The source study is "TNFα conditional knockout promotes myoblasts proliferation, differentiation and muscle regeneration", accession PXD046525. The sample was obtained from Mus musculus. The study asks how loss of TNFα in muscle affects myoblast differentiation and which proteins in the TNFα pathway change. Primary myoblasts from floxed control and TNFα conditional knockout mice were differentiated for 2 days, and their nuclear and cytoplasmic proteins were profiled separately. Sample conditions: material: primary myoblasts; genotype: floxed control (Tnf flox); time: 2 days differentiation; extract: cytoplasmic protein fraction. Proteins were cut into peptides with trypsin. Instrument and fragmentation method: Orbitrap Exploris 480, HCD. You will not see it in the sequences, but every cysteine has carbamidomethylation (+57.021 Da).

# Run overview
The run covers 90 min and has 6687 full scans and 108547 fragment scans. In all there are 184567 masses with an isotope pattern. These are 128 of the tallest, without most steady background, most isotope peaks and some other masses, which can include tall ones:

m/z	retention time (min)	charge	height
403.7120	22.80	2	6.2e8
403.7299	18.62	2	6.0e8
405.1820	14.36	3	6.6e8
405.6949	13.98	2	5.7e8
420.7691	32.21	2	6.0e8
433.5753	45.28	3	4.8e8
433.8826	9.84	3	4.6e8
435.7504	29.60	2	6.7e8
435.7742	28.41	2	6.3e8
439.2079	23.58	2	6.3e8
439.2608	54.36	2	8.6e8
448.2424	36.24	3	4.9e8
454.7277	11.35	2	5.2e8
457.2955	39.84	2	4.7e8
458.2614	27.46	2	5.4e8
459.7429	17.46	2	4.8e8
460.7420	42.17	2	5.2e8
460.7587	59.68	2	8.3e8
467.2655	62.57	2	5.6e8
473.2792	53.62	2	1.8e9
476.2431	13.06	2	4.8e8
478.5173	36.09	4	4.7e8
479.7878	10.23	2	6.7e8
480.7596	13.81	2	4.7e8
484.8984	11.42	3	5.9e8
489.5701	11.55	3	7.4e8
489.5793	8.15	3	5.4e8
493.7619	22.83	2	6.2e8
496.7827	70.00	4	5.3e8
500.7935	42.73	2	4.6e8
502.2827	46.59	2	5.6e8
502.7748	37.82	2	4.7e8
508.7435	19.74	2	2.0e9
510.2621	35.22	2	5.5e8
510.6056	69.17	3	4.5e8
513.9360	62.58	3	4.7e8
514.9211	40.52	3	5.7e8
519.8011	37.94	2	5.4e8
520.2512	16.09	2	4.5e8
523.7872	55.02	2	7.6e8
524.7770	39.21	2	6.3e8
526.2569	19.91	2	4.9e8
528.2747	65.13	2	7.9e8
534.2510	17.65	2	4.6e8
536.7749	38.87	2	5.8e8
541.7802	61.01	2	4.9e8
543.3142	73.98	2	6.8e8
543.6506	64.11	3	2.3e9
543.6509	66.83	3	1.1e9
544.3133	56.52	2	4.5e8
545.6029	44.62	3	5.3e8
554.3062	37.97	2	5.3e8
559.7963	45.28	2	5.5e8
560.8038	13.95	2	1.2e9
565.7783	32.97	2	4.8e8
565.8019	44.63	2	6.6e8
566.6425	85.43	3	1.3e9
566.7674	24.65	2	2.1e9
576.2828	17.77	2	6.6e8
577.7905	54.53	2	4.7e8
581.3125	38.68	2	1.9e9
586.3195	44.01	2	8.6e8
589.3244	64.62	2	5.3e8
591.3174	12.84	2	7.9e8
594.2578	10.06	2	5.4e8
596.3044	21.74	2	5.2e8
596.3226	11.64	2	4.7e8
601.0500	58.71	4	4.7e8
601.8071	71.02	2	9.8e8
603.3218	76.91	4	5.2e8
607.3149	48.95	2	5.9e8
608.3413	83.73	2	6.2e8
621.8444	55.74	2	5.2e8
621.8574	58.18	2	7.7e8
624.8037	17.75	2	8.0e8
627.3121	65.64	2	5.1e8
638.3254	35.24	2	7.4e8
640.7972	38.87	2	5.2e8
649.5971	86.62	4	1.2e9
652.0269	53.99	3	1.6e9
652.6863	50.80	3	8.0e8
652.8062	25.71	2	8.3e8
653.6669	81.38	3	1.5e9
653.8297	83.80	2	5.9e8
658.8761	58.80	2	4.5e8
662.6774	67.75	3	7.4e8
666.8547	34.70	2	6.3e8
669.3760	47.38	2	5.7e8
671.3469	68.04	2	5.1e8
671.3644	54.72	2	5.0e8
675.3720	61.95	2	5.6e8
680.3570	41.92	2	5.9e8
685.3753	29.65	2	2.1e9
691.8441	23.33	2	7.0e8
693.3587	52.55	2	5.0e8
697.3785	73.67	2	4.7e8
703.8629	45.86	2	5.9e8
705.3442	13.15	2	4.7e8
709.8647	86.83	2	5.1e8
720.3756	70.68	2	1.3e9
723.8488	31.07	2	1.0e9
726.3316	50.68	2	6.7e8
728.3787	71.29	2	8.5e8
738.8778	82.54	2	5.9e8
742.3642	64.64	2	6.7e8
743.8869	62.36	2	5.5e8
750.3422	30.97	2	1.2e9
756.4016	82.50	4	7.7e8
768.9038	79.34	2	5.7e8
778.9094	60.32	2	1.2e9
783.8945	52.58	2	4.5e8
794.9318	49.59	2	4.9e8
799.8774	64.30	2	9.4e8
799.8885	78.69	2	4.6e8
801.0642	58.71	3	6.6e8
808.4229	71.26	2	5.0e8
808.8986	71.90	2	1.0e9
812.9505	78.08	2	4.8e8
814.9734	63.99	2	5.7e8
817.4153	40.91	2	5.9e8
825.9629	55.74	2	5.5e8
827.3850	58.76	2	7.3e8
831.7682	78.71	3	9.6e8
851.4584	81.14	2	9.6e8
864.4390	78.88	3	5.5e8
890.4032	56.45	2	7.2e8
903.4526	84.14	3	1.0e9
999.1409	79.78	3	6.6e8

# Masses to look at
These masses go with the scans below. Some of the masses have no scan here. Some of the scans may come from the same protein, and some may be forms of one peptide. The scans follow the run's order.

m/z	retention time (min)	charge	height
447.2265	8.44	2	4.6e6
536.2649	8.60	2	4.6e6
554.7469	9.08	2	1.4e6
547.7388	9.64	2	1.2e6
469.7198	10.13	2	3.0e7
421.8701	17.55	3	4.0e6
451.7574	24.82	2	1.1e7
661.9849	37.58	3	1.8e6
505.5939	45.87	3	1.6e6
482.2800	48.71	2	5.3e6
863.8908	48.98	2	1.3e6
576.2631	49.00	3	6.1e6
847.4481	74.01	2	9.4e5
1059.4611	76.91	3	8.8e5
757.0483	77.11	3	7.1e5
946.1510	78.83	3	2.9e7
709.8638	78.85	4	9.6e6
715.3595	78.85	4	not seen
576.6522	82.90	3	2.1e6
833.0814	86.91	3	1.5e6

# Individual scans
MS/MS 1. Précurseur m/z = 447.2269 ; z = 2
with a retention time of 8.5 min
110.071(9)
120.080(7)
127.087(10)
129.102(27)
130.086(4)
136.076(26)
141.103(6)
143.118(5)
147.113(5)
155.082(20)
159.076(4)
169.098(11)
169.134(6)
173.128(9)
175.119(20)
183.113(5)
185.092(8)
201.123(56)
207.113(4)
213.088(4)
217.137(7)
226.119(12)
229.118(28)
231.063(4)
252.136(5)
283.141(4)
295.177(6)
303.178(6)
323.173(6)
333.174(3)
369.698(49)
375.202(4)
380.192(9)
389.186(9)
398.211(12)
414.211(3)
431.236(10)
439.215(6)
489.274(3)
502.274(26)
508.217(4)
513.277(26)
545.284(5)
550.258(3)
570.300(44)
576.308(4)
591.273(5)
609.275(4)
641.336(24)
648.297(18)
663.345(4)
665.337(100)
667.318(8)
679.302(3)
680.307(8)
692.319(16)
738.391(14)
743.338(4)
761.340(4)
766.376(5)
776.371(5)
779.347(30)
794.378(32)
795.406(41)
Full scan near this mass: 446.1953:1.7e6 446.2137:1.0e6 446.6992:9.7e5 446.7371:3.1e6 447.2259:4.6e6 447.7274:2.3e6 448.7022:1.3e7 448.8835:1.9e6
Labelled peaks: 136.08 imm(Y), 175.12 y1, 201.12 a2, 229.12 b2, 303.18 y2, 333.17 y5 2+, 414.21 y3-NH3, 431.24 y3, 502.27 y4, 591.27 b5, 665.34 y5, 776.37 y6-H2O, 794.38 y6
Sequence: VEYAQQR 99%
Source protein: Transmembrane protein 9B (Tmem9b, Q9JJR8)

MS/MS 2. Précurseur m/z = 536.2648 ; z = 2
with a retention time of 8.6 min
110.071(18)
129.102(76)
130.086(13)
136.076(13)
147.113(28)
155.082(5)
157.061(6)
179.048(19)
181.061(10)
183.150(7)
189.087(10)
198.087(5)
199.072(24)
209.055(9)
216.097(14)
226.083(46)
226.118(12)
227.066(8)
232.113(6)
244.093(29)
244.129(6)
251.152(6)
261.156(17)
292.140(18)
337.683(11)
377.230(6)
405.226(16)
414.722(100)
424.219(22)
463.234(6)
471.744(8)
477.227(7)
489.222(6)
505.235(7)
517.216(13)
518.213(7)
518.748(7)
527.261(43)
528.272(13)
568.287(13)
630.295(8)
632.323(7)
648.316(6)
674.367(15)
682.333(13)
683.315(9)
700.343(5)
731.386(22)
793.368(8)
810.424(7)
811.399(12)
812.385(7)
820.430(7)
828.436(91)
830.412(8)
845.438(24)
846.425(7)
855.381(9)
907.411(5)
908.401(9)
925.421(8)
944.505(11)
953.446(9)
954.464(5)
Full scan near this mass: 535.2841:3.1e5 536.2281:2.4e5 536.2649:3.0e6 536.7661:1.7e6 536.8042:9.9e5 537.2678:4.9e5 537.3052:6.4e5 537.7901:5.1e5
Labelled peaks: 110.07 imm(H), 129.10 y1-H2O, 130.09 y1-NH3, 136.08 imm(Y), 147.11 y1, 155.08 int(PG), 216.10 a2, 226.08 b2-H2O, 227.07 b2-NH3, 244.09 b2, 244.13 y2-NH3, 251.15 int(HI), 261.16 y2, 292.14 int(PGH), 337.68 y5 2+, 405.23 int(PGHI), 414.72 y7 2+, 424.22 y3, 463.23 y8-NH3 2+, 471.74 y8 2+, 517.22 b5-H2O, 527.26 prec-H2O 2+, 568.29 int(PGHIY), 630.30 b6-H2O, 648.32 b6, 674.37 y5, 682.33 int(PGHIYN), 731.39 y6, 793.37 b7-H2O, 828.44 y7, 907.41 b8-H2O, 908.40 b8-NH3, 925.42 b8
Sequence: ENPGHIYNK 99%
Source protein: Transmembrane protein 9B (Tmem9b, Q9JJR8)

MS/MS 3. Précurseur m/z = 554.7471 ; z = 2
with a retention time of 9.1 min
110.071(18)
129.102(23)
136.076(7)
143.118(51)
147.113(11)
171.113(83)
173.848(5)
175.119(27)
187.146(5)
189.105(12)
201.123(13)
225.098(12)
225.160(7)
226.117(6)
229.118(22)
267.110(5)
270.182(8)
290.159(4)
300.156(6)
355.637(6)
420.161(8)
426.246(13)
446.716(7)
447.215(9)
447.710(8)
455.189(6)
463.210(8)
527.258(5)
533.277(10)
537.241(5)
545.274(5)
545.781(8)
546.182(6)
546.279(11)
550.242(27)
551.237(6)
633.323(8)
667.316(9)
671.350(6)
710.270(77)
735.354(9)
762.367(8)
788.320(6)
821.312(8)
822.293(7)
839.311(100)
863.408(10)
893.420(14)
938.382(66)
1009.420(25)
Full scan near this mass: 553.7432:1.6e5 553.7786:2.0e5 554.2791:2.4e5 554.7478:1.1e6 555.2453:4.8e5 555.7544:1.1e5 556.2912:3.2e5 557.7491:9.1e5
Labelled peaks: 143.12 a2, 171.11 b2, 175.12 y1, 201.12 int(VE-CO), 229.12 int(VE), 267.11 y4-NH3 2+, 270.18 b3, 300.16 int(AVE), 355.64 y5 2+, 420.16 y6 2+, 463.21 y3, 550.24 y4, 710.27 y5, 821.31 y6-H2O, 822.29 y6-NH3, 839.31 y6, 938.38 y7, 1009.42 y8
Sequence: VAVECSCQR 99%
Source protein: Cartilage intermediate layer protein 1 (Cilp, Q66K08)

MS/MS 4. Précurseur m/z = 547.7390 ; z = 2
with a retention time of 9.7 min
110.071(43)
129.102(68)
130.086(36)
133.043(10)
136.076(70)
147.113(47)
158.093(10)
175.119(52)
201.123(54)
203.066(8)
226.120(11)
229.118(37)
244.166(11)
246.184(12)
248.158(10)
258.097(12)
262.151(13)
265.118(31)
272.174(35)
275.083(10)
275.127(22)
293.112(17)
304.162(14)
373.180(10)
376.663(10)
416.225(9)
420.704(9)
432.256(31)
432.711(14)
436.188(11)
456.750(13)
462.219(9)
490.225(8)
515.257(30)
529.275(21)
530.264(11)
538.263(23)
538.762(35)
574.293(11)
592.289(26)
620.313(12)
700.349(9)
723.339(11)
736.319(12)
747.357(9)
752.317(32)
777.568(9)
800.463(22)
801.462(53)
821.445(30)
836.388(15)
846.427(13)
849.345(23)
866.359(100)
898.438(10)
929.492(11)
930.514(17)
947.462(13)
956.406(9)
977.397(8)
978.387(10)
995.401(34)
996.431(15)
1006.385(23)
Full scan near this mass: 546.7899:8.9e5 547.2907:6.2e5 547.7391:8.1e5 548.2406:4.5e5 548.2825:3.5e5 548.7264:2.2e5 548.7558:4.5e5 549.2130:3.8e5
Labelled peaks: 133.04 imm(C(cam)), 158.09 y1-NH3, 175.12 y1, 201.12 a2, 229.12 b2, 262.15 y2, 376.66 y6 2+, 432.26 y4, 592.29 y5, 752.32 y6, 866.36 y7, 977.40 y8-H2O, 995.40 y8
Sequence: VENCCGISR 99%
Source protein: Cartilage intermediate layer protein 1 (Cilp, Q66K08)

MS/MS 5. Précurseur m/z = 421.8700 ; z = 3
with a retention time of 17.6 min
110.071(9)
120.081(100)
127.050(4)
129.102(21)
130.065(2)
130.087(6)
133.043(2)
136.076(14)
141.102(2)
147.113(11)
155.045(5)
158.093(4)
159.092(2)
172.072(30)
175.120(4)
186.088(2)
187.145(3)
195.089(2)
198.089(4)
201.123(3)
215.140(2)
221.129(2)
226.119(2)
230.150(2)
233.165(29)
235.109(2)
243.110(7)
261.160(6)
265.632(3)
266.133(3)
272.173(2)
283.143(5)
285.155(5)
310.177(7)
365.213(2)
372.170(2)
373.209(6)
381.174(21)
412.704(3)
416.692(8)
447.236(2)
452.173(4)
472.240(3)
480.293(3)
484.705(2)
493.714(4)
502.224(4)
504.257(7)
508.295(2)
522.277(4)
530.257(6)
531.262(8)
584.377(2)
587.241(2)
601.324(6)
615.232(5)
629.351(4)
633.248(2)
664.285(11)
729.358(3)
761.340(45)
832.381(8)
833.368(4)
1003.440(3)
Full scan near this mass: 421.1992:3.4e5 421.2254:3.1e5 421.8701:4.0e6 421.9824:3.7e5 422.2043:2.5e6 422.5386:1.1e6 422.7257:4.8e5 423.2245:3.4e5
Labelled peaks: 110.07 imm(H), 120.08 imm(F), 129.10 y1-H2O, 130.09 y1-NH3, 133.04 imm(C(cam)), 136.08 imm(Y), 147.11 y1, 158.09 int(NA-CO), 172.07 int(GN), 186.09 int(NA), 195.09 int(GH), 233.17 a2, 243.11 int(GNA), 261.16 b2, 285.16 int(LGN), 310.18 y2, 381.17 y6 2+, 416.69 y7 2+, 447.24 y3, 452.17 int(PCGH), 493.71 y9-NH3 2+, 502.22 y9 2+, 504.26 y4, 615.23 int(PCGHY), 664.29 y5, 761.34 y6, 832.38 y7, 1003.44 y9
Sequence: FLGNAPCGHYK 99%
Source protein: Large ribosomal subunit protein mL46 (Mrpl46, Q9EQI8)

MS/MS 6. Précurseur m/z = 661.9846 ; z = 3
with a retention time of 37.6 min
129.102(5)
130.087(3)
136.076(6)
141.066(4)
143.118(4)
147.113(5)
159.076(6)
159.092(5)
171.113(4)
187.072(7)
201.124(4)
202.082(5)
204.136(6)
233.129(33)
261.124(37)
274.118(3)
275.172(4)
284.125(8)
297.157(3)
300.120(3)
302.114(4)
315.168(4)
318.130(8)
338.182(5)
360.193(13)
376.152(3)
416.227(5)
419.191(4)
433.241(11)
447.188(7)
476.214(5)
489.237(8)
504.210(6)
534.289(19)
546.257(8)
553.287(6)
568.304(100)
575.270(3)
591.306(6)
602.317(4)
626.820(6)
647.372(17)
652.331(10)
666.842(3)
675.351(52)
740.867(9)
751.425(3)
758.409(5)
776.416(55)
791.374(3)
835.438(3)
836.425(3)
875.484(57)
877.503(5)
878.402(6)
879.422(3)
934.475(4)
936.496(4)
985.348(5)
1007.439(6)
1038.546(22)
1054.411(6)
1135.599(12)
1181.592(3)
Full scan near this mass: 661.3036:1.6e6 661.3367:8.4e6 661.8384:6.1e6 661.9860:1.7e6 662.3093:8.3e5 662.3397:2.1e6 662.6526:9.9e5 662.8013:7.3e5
Labelled peaks: 159.09 imm(W), 300.12 b3-H2O, 318.13 b3, 416.23 y4, 476.21 a4, 504.21 b4, 553.29 y5, 591.31 y12 2+, 626.82 y13 2+, 666.84 y14-NH3 2+, 675.35 y14 2+, 740.87 y15 2+, 751.43 y7, 936.50 y9, 1181.59 y12
Sequence: TTDWMPAGSTGQVVHGSPR 99%
Source protein: Cartilage intermediate layer protein 1 (Cilp, Q66K08)
Further peaks fit a co-eluting peptide: ADPYVEITGTAGK, charge 2, m/z 661.34; its peaks: 147.11 y1, 187.07 b2, 204.14 y2, 275.17 y3, 284.13 b3, 433.24 y5, 447.19 b4, 534.29 y6, 546.26 b5, 647.37 y7, 776.42 y8, 875.48 y9, 1038.55 y10, 1135.60 y11

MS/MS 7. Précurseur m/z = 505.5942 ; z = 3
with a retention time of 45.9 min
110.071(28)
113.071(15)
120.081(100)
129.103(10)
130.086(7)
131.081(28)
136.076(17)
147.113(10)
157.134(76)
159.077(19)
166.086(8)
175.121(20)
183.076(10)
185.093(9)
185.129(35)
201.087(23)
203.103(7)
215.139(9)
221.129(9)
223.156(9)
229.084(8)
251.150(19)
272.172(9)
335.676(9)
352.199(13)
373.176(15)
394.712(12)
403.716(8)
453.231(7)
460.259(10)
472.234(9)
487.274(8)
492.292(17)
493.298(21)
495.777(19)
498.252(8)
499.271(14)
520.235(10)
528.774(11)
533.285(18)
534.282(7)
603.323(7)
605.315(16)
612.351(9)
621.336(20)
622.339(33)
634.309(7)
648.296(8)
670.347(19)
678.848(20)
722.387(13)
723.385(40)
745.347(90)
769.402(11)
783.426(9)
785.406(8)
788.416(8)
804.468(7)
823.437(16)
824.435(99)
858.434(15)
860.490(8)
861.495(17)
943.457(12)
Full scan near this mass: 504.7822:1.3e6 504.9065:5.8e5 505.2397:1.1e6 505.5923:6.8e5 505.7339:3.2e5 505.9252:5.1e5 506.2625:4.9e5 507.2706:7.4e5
Labelled peaks: 110.07 imm(H), 120.08 imm(F), 131.08 a2, 159.08 b2, 175.12 y1, 352.20 int(TLH), 373.18 y6 2+, 498.25 y8 2+, 520.24 y4, 605.32 y10 2+, 648.30 y5, 670.35 y11-NH3 2+, 678.85 y11 2+, 745.35 y6, 858.43 y7
Sequence: GTFTLHIPQDTER 99%
Source protein: Cartilage intermediate layer protein 1 (Cilp, Q66K08)

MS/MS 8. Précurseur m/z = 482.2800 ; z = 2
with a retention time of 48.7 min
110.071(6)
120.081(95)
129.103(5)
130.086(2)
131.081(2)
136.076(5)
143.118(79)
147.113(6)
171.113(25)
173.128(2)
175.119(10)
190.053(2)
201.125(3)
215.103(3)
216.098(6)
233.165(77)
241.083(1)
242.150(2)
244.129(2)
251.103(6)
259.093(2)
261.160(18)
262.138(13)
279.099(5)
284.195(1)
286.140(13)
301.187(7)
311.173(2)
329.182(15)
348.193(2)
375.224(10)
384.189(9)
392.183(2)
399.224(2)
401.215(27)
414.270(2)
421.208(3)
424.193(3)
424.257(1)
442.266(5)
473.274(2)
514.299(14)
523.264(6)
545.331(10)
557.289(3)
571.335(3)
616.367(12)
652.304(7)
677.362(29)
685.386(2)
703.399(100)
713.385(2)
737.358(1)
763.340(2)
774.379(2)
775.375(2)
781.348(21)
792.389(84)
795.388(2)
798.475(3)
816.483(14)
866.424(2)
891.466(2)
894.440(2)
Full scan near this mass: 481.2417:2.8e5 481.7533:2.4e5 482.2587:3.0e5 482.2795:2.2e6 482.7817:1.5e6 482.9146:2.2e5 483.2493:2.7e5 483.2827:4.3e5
Labelled peaks: 120.08 imm(F), 129.10 y1-H2O, 130.09 y1-NH3, 143.12 int(GL-CO), 147.11 y1, 171.11 int(GL), 173.13 int(LS-CO), 201.13 int(LS), 216.10 int(SAG), 233.17 a2, 242.15 int(AGL), 244.13 y2-H2O, 261.16 b2, 262.14 y2, 284.20 int(GLI), 329.18 int(LSAG), 348.19 b3, 375.22 y3, 399.22 int(GLID), 401.22 b4-H2O, 473.27 prec-H2O 2+, 545.33 y5, 616.37 y6, 685.39 y7-H2O, 703.40 y7, 798.48 y8-H2O, 816.48 y8
Sequence: FLSAGLIDK 99%
Source protein: Transmembrane protein 43 (Tmem43, Q9DBS1)

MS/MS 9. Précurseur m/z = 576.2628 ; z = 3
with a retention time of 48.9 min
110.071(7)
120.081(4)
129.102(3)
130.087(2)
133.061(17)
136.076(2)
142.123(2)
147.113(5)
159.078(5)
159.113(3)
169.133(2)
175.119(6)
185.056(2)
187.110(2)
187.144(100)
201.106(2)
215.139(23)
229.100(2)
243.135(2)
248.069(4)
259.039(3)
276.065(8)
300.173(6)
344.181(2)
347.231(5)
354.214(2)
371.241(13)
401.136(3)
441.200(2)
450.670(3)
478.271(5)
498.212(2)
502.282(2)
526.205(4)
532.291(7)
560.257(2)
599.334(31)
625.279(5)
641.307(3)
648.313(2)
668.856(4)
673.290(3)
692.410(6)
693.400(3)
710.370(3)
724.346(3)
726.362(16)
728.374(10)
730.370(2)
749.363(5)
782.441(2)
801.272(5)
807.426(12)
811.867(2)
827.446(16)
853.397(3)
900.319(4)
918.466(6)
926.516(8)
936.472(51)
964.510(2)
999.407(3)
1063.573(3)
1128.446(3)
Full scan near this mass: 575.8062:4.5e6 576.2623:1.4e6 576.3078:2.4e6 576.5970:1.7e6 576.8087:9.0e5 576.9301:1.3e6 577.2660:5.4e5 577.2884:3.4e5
Labelled peaks: 110.07 imm(H), 175.12 y1, 248.07 a2, 276.07 b2, 300.17 y5 2+, 354.21 y3-NH3, 371.24 y3, 401.14 b6 2+, 450.67 b7 2+, 502.28 y4, 526.21 int(DCLH), 532.29 y9 2+, 599.33 y5, 668.86 y11 2+, 710.37 y6-H2O, 726.36 y12 2+, 728.37 y6, 801.27 b6, 827.45 y7, 926.52 y8, 999.41 b8, 1063.57 y9, 1128.45 b9
Sequence: DCDCLHVVEPMPVR 99%
Source protein: Transmembrane protein 9B (Tmem9b, Q9JJR8)
Further peaks fit a co-eluting peptide: TIEDTLMTVK, charge 2, m/z 575.81; its peaks: 147.11 y1, 215.14 b2, 344.18 b3, 347.23 y3, 478.27 y4, 560.26 b5, 807.43 y7, 936.47 y8

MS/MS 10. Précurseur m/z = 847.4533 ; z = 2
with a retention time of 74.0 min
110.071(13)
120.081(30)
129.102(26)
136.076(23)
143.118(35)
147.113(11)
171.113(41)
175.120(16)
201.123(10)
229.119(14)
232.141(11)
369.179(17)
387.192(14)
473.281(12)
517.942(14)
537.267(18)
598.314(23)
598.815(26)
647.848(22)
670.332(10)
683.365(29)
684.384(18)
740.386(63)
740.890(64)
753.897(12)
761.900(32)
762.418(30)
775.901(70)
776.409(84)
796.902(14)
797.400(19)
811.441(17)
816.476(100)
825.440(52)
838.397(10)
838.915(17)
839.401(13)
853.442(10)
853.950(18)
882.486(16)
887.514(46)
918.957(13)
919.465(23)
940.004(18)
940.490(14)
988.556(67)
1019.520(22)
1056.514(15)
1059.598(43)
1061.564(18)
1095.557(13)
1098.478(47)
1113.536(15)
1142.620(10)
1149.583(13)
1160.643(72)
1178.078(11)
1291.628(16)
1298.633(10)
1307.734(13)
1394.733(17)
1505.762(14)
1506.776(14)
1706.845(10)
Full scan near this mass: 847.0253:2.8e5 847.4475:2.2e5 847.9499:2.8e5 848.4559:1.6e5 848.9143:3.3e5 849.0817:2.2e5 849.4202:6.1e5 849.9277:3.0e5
Labelled peaks: 120.08 imm(F), 143.12 a2, 171.11 b2, 175.12 y1, 232.14 y2, 369.18 b4-H2O, 387.19 b4, 473.28 y4, 753.90 y14-NH3 2+, 816.48 y7, 887.51 y8, 988.56 y9, 1059.60 y10, 1142.62 y11-H2O, 1160.64 y11, 1307.73 y12, 1394.73 y13, 1505.76 y14-H2O, 1506.78 y14-NH3
Sequence: AVESFTATAPFVQIGR 99%
Source protein: Transmembrane protein 43 (Tmem43, Q9DBS1)

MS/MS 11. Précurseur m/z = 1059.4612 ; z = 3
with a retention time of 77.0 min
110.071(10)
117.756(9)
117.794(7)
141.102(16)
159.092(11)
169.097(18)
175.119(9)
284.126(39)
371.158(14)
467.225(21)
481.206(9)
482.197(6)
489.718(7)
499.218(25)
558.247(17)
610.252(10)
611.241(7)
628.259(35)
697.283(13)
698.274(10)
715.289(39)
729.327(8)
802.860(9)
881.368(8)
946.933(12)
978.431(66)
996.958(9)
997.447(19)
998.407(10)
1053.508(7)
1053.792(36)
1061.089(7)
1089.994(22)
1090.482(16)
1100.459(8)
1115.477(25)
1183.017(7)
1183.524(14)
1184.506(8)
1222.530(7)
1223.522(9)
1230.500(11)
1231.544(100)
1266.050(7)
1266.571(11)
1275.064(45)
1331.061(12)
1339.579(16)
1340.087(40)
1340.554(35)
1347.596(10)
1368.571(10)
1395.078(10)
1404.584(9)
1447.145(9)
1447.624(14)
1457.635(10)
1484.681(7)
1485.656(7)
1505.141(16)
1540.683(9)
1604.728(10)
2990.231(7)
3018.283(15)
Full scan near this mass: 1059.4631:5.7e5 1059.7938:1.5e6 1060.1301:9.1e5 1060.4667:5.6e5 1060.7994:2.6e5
Labelled peaks: 110.07 imm(H), 141.10 a2, 159.09 imm(W), 169.10 b2, 175.12 y1, 284.13 b3, 371.16 b4, 467.23 y3, 481.21 b5-H2O, 482.20 b5-NH3, 489.72 y9 2+, 499.22 b5, 558.25 y10 2+, 610.25 b6-H2O, 611.24 b6-NH3, 628.26 b6, 697.28 b7-H2O, 698.27 b7-NH3, 715.29 b7, 729.33 y13 2+, 802.86 y14 2+, 881.37 y8, 978.43 y9, 996.96 y17 2+, 998.41 b10, 1053.79 prec-NH3 3+, 1089.99 y18 2+, 1115.48 y10, 1183.02 y20 2+, 1183.52 y20 2+ isotope, 1184.51 b11, 1222.53 y21-H2O 2+, 1230.50 y11, 1231.54 y21 2+, 1266.05 y22-H2O 2+, 1275.06 y22 2+, 1331.06 y23-NH3 2+, 1339.58 y23 2+, 1340.09 y23 2+ isotope, 1368.57 b13-H2O, 1395.08 y24-NH3 2+, 1447.15 y25 2+, 1457.64 y13, 1604.73 y14, 2990.23 y26-H2O
Sequence: PADSQESPGEWTTWFNIDHPGGQGDYER 99%
Source protein: Cartilage intermediate layer protein 1 (Cilp, Q66K08)

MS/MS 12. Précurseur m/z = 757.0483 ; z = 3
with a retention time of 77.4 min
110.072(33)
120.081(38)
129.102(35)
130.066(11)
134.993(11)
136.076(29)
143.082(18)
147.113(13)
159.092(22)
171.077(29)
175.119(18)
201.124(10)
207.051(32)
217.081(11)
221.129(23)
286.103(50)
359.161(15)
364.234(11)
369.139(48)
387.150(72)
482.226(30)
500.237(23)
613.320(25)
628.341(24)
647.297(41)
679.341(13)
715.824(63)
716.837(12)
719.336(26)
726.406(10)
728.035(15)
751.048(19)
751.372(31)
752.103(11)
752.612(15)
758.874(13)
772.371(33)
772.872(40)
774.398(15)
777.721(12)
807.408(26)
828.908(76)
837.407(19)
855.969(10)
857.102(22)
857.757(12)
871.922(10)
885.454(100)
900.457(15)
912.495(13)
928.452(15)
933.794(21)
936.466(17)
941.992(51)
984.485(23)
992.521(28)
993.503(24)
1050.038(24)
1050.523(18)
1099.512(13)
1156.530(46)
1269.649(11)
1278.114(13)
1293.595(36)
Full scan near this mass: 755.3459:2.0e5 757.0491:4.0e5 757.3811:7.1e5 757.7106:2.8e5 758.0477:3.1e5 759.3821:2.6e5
Labelled peaks: 110.07 imm(H), 120.08 imm(F), 143.08 a2, 171.08 b2, 175.12 y1, 217.08 int(DT), 286.10 b3, 364.23 int(LLH), 369.14 b4-H2O, 387.15 b4, 482.23 b5-H2O, 500.24 b5, 613.32 b6, 647.30 y11 2+, 679.34 y5, 715.82 y12 2+, 726.41 b7, 751.05 prec-H2O 3+, 751.37 prec-NH3 3+, 772.37 y13 2+, 772.87 y13 2+ isotope, 828.91 y14 2+, 837.41 y7, 885.45 y15 2+, 941.99 y16 2+, 984.49 y8, 992.52 y17 2+, 1050.04 y18 2+, 1099.51 y9, 1156.53 y10, 1293.60 y11
Sequence: (+26.02)-SGDTLLLLHHGDFSAEEVFR 75%
Source protein: Transmembrane protein 43 (Tmem43, Q9DBS1), if the peptide is right

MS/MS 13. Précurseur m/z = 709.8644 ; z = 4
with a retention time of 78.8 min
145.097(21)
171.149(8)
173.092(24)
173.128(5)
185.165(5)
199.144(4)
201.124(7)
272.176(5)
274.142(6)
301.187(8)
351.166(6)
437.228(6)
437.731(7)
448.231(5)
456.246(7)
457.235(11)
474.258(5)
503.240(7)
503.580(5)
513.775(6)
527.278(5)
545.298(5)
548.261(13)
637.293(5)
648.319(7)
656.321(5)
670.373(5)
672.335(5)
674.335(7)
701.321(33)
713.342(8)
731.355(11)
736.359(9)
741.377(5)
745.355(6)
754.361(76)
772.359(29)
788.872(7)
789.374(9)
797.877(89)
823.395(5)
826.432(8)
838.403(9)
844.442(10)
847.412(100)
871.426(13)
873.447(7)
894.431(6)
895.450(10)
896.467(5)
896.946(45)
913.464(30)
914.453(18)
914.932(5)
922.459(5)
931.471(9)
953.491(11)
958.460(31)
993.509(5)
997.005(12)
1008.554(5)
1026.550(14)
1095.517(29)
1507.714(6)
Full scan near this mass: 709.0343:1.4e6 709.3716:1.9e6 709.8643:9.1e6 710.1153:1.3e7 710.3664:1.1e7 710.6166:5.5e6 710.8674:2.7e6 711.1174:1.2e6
Labelled peaks: 145.10 a2, 171.15 int(VV-CO), 173.09 b2, 173.13 int(SL-CO), 199.14 int(VV), 201.12 int(SL), 274.14 b3, 351.17 y6 2+, 456.25 b5-H2O, 474.26 b5, 503.24 y14 3+, 527.28 b6-H2O, 545.30 b6, 548.26 y10 2+, 637.29 int(PDSIHS), 648.32 y12 2+, 656.32 b7-H2O, 674.34 b7, 701.32 y6, 713.34 b8-H2O, 731.36 b8, 745.36 y14-H2O 2+, 754.36 y14 2+, 772.36 y7, 788.87 y15-H2O 2+, 789.37 y15-H2O 2+ isotope, 797.88 y15 2+, 826.43 b9-H2O, 838.40 y16-H2O 2+, 844.44 b9, 847.41 y16 2+, 871.43 y8, 896.95 y17 2+, 913.46 b10-H2O, 931.47 b10, 953.49 y18 2+, 958.46 y9, 997.01 y19 2+, 1026.55 b11-H2O, 1095.52 y10, 1507.71 y14
Sequence: TATSLAEGLSLVVSPDSIHSVAPENEGR 99%
Source protein: Transmembrane protein 43 (Tmem43, Q9DBS1)

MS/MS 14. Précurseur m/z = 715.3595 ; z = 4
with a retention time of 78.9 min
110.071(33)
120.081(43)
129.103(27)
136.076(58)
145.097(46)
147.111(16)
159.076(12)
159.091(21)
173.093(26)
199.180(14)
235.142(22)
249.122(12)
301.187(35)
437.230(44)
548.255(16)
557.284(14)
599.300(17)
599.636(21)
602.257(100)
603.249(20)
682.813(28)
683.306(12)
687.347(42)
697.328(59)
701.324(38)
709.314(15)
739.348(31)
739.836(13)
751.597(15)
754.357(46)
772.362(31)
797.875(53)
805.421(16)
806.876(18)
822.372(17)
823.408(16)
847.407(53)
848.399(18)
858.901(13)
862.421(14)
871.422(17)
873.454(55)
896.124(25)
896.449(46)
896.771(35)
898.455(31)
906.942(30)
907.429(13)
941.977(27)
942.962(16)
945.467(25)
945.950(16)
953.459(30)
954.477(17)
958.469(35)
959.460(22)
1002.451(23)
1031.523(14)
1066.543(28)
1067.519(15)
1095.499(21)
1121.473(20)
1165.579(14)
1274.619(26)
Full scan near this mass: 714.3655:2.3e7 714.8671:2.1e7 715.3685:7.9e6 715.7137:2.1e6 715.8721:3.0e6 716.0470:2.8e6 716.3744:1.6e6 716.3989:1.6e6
Labelled peaks: 110.07 imm(H), 145.10 a2, 173.09 b2, 548.26 y10 2+, 683.31 y6-H2O, 697.33 y13-NH3 2+, 701.32 y6, 754.36 y14 2+, 772.36 y7, 797.88 y15 2+, 847.41 y16 2+, 848.40 b9-H2O, 862.42 y25 3+, 871.42 y8, 896.12 y26 3+, 941.98 b19-H2O 2+, 953.46 b10, 958.47 y9, 1066.54 b11, 1095.50 y10
Sequence: TATSLAEGLSLVVSPDSIHSVAPENEGR plus a sodium ion in place of a proton (+21.982 Da), site not determined 40%
Source protein: Transmembrane protein 43 (Tmem43, Q9DBS1), if the peptide is right

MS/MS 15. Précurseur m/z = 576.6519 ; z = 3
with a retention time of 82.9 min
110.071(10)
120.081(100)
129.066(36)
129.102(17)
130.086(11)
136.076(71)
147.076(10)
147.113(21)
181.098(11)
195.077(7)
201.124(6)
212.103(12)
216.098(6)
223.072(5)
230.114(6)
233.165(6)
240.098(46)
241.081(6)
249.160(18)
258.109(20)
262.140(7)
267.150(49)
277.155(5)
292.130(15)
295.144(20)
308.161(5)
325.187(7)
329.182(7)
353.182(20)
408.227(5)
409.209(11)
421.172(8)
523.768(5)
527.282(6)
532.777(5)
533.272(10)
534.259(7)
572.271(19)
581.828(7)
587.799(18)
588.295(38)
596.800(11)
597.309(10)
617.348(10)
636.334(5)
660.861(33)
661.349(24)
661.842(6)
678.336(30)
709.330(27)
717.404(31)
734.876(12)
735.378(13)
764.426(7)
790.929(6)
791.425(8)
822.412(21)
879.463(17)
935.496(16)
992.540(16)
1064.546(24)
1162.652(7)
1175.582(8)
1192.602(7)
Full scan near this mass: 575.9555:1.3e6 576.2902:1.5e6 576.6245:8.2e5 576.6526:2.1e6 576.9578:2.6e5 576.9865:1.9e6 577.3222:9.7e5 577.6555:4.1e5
Labelled peaks: 120.08 imm(F), 129.10 y1-H2O, 130.09 y1-NH3, 147.11 y1, 216.10 int(SAG), 267.15 a2, 277.16 y2-NH3, 295.14 b2, 329.18 int(LSAG), 408.23 b3, 581.83 y10 2+, 617.35 y11 2+, 636.33 y5, 660.86 b12 2+, 717.40 y13 2+, 764.43 y6, 790.93 y14 2+, 791.43 b14 2+, 879.46 y7, 992.54 y8, 1162.65 y10
Sequence: FFLSAGLIDKIDNFK 99%
Source protein: Transmembrane protein 43 (Tmem43, Q9DBS1)

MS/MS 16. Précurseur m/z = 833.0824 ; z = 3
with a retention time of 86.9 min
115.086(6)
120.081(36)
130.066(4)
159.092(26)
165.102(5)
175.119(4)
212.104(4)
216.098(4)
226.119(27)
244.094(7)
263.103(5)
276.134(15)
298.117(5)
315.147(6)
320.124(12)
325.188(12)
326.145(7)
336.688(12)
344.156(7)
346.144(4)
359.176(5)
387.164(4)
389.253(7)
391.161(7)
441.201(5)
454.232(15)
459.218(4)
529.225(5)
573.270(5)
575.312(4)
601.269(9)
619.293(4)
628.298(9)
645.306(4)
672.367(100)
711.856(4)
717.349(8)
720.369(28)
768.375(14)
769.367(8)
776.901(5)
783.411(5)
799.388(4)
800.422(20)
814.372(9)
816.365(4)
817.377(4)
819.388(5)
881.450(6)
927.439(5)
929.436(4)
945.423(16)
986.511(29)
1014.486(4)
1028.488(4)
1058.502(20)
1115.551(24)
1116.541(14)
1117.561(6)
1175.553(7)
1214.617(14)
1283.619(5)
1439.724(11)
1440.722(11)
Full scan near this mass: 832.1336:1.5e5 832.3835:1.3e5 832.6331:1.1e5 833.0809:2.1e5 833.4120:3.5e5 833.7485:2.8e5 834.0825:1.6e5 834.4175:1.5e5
Labelled peaks: 159.09 imm(W), 175.12 y1, 216.10 int(DQ-CO), 226.12 int(PQ), 244.09 int(DQ), 315.15 int(WQ), 325.19 int(PQV), 336.69 y6 2+, 389.25 y3, 454.23 int(PQVE), 529.23 b5, 575.31 y5, 628.30 b6, 672.37 y6, 711.86 y12-NH3 2+, 720.37 y12 2+, 776.90 y13 2+, 783.41 y7-NH3, 800.42 y7, 814.37 b7, 945.42 b8, 986.51 y8, 1058.50 b9, 1115.55 y9, 1214.62 y10, 1283.62 b11, 1439.72 y12, 1440.72 y12 isotope
Sequence: LGDQDVWMLPQVEWQPGETLR 99%
Source protein: Large ribosomal subunit protein mL46 (Mrpl46, Q9EQI8)

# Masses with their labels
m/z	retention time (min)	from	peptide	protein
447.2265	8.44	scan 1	VEYAQQR	Tmem9b
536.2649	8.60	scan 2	ENPGHIYNK	Tmem9b
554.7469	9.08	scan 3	VAVECSCQR	Cilp
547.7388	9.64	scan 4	VENCCGISR	Cilp
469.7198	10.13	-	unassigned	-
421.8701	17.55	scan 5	FLGNAPCGHYK	Mrpl46
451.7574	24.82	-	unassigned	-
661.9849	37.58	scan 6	TTDWMPAGSTGQVVHGSPR	Cilp
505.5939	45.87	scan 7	GTFTLHIPQDTER	Cilp
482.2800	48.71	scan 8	FLSAGLIDK	Tmem43
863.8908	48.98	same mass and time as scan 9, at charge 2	DCDCLHVVEPMPVR	Tmem9b
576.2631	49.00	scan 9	DCDCLHVVEPMPVR	Tmem9b
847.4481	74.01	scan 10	AVESFTATAPFVQIGR	Tmem43
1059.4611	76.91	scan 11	PADSQESPGEWTTWFNIDHPGGQGDYER	Cilp
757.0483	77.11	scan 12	(+26.02)-SGDTLLLLHHGDFSAEEVFR (uncertain)	Tmem43, if the peptide is right
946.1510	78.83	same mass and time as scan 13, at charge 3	TATSLAEGLSLVVSPDSIHSVAPENEGR	Tmem43
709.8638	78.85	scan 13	TATSLAEGLSLVVSPDSIHSVAPENEGR	Tmem43
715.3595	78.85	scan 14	TATSLAEGLSLVVSPDSIHSVAPENEGR, carrying a sodium ion in place of a proton (+21.982 Da) at an undetermined site (only a guess)	Tmem43, if the peptide is right
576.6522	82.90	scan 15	FFLSAGLIDKIDNFK	Tmem43
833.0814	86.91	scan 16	LGDQDVWMLPQVEWQPGETLR	Mrpl46

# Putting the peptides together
- Scans 1, 2 and 9: 3 peptides of Transmembrane protein 9B (Tmem9b, Q9JJR8). These scans cover residues 52-60, 66-79 and 173-179 of its 199 residues.
- Scans 3, 4, 6, 7 and 11: 5 peptides of Cartilage intermediate layer protein 1 (Cilp, Q66K08). These scans cover residues 46-73, 96-114, 451-459, 476-484 and 524-536 of its 1184 residues.
- Scans 5 and 16: 2 peptides of Large ribosomal subunit protein mL46 (Mrpl46, Q9EQI8). These scans cover residues 163-183 and 202-212 of its 283 residues.
- Scans 8, 10, 13 and 15: 4 peptides of Transmembrane protein 43 (Tmem43, Q9DBS1). These scans cover residues 60-87 and 174-204 of its 400 residues. Scans 12 and 14 may belong here too.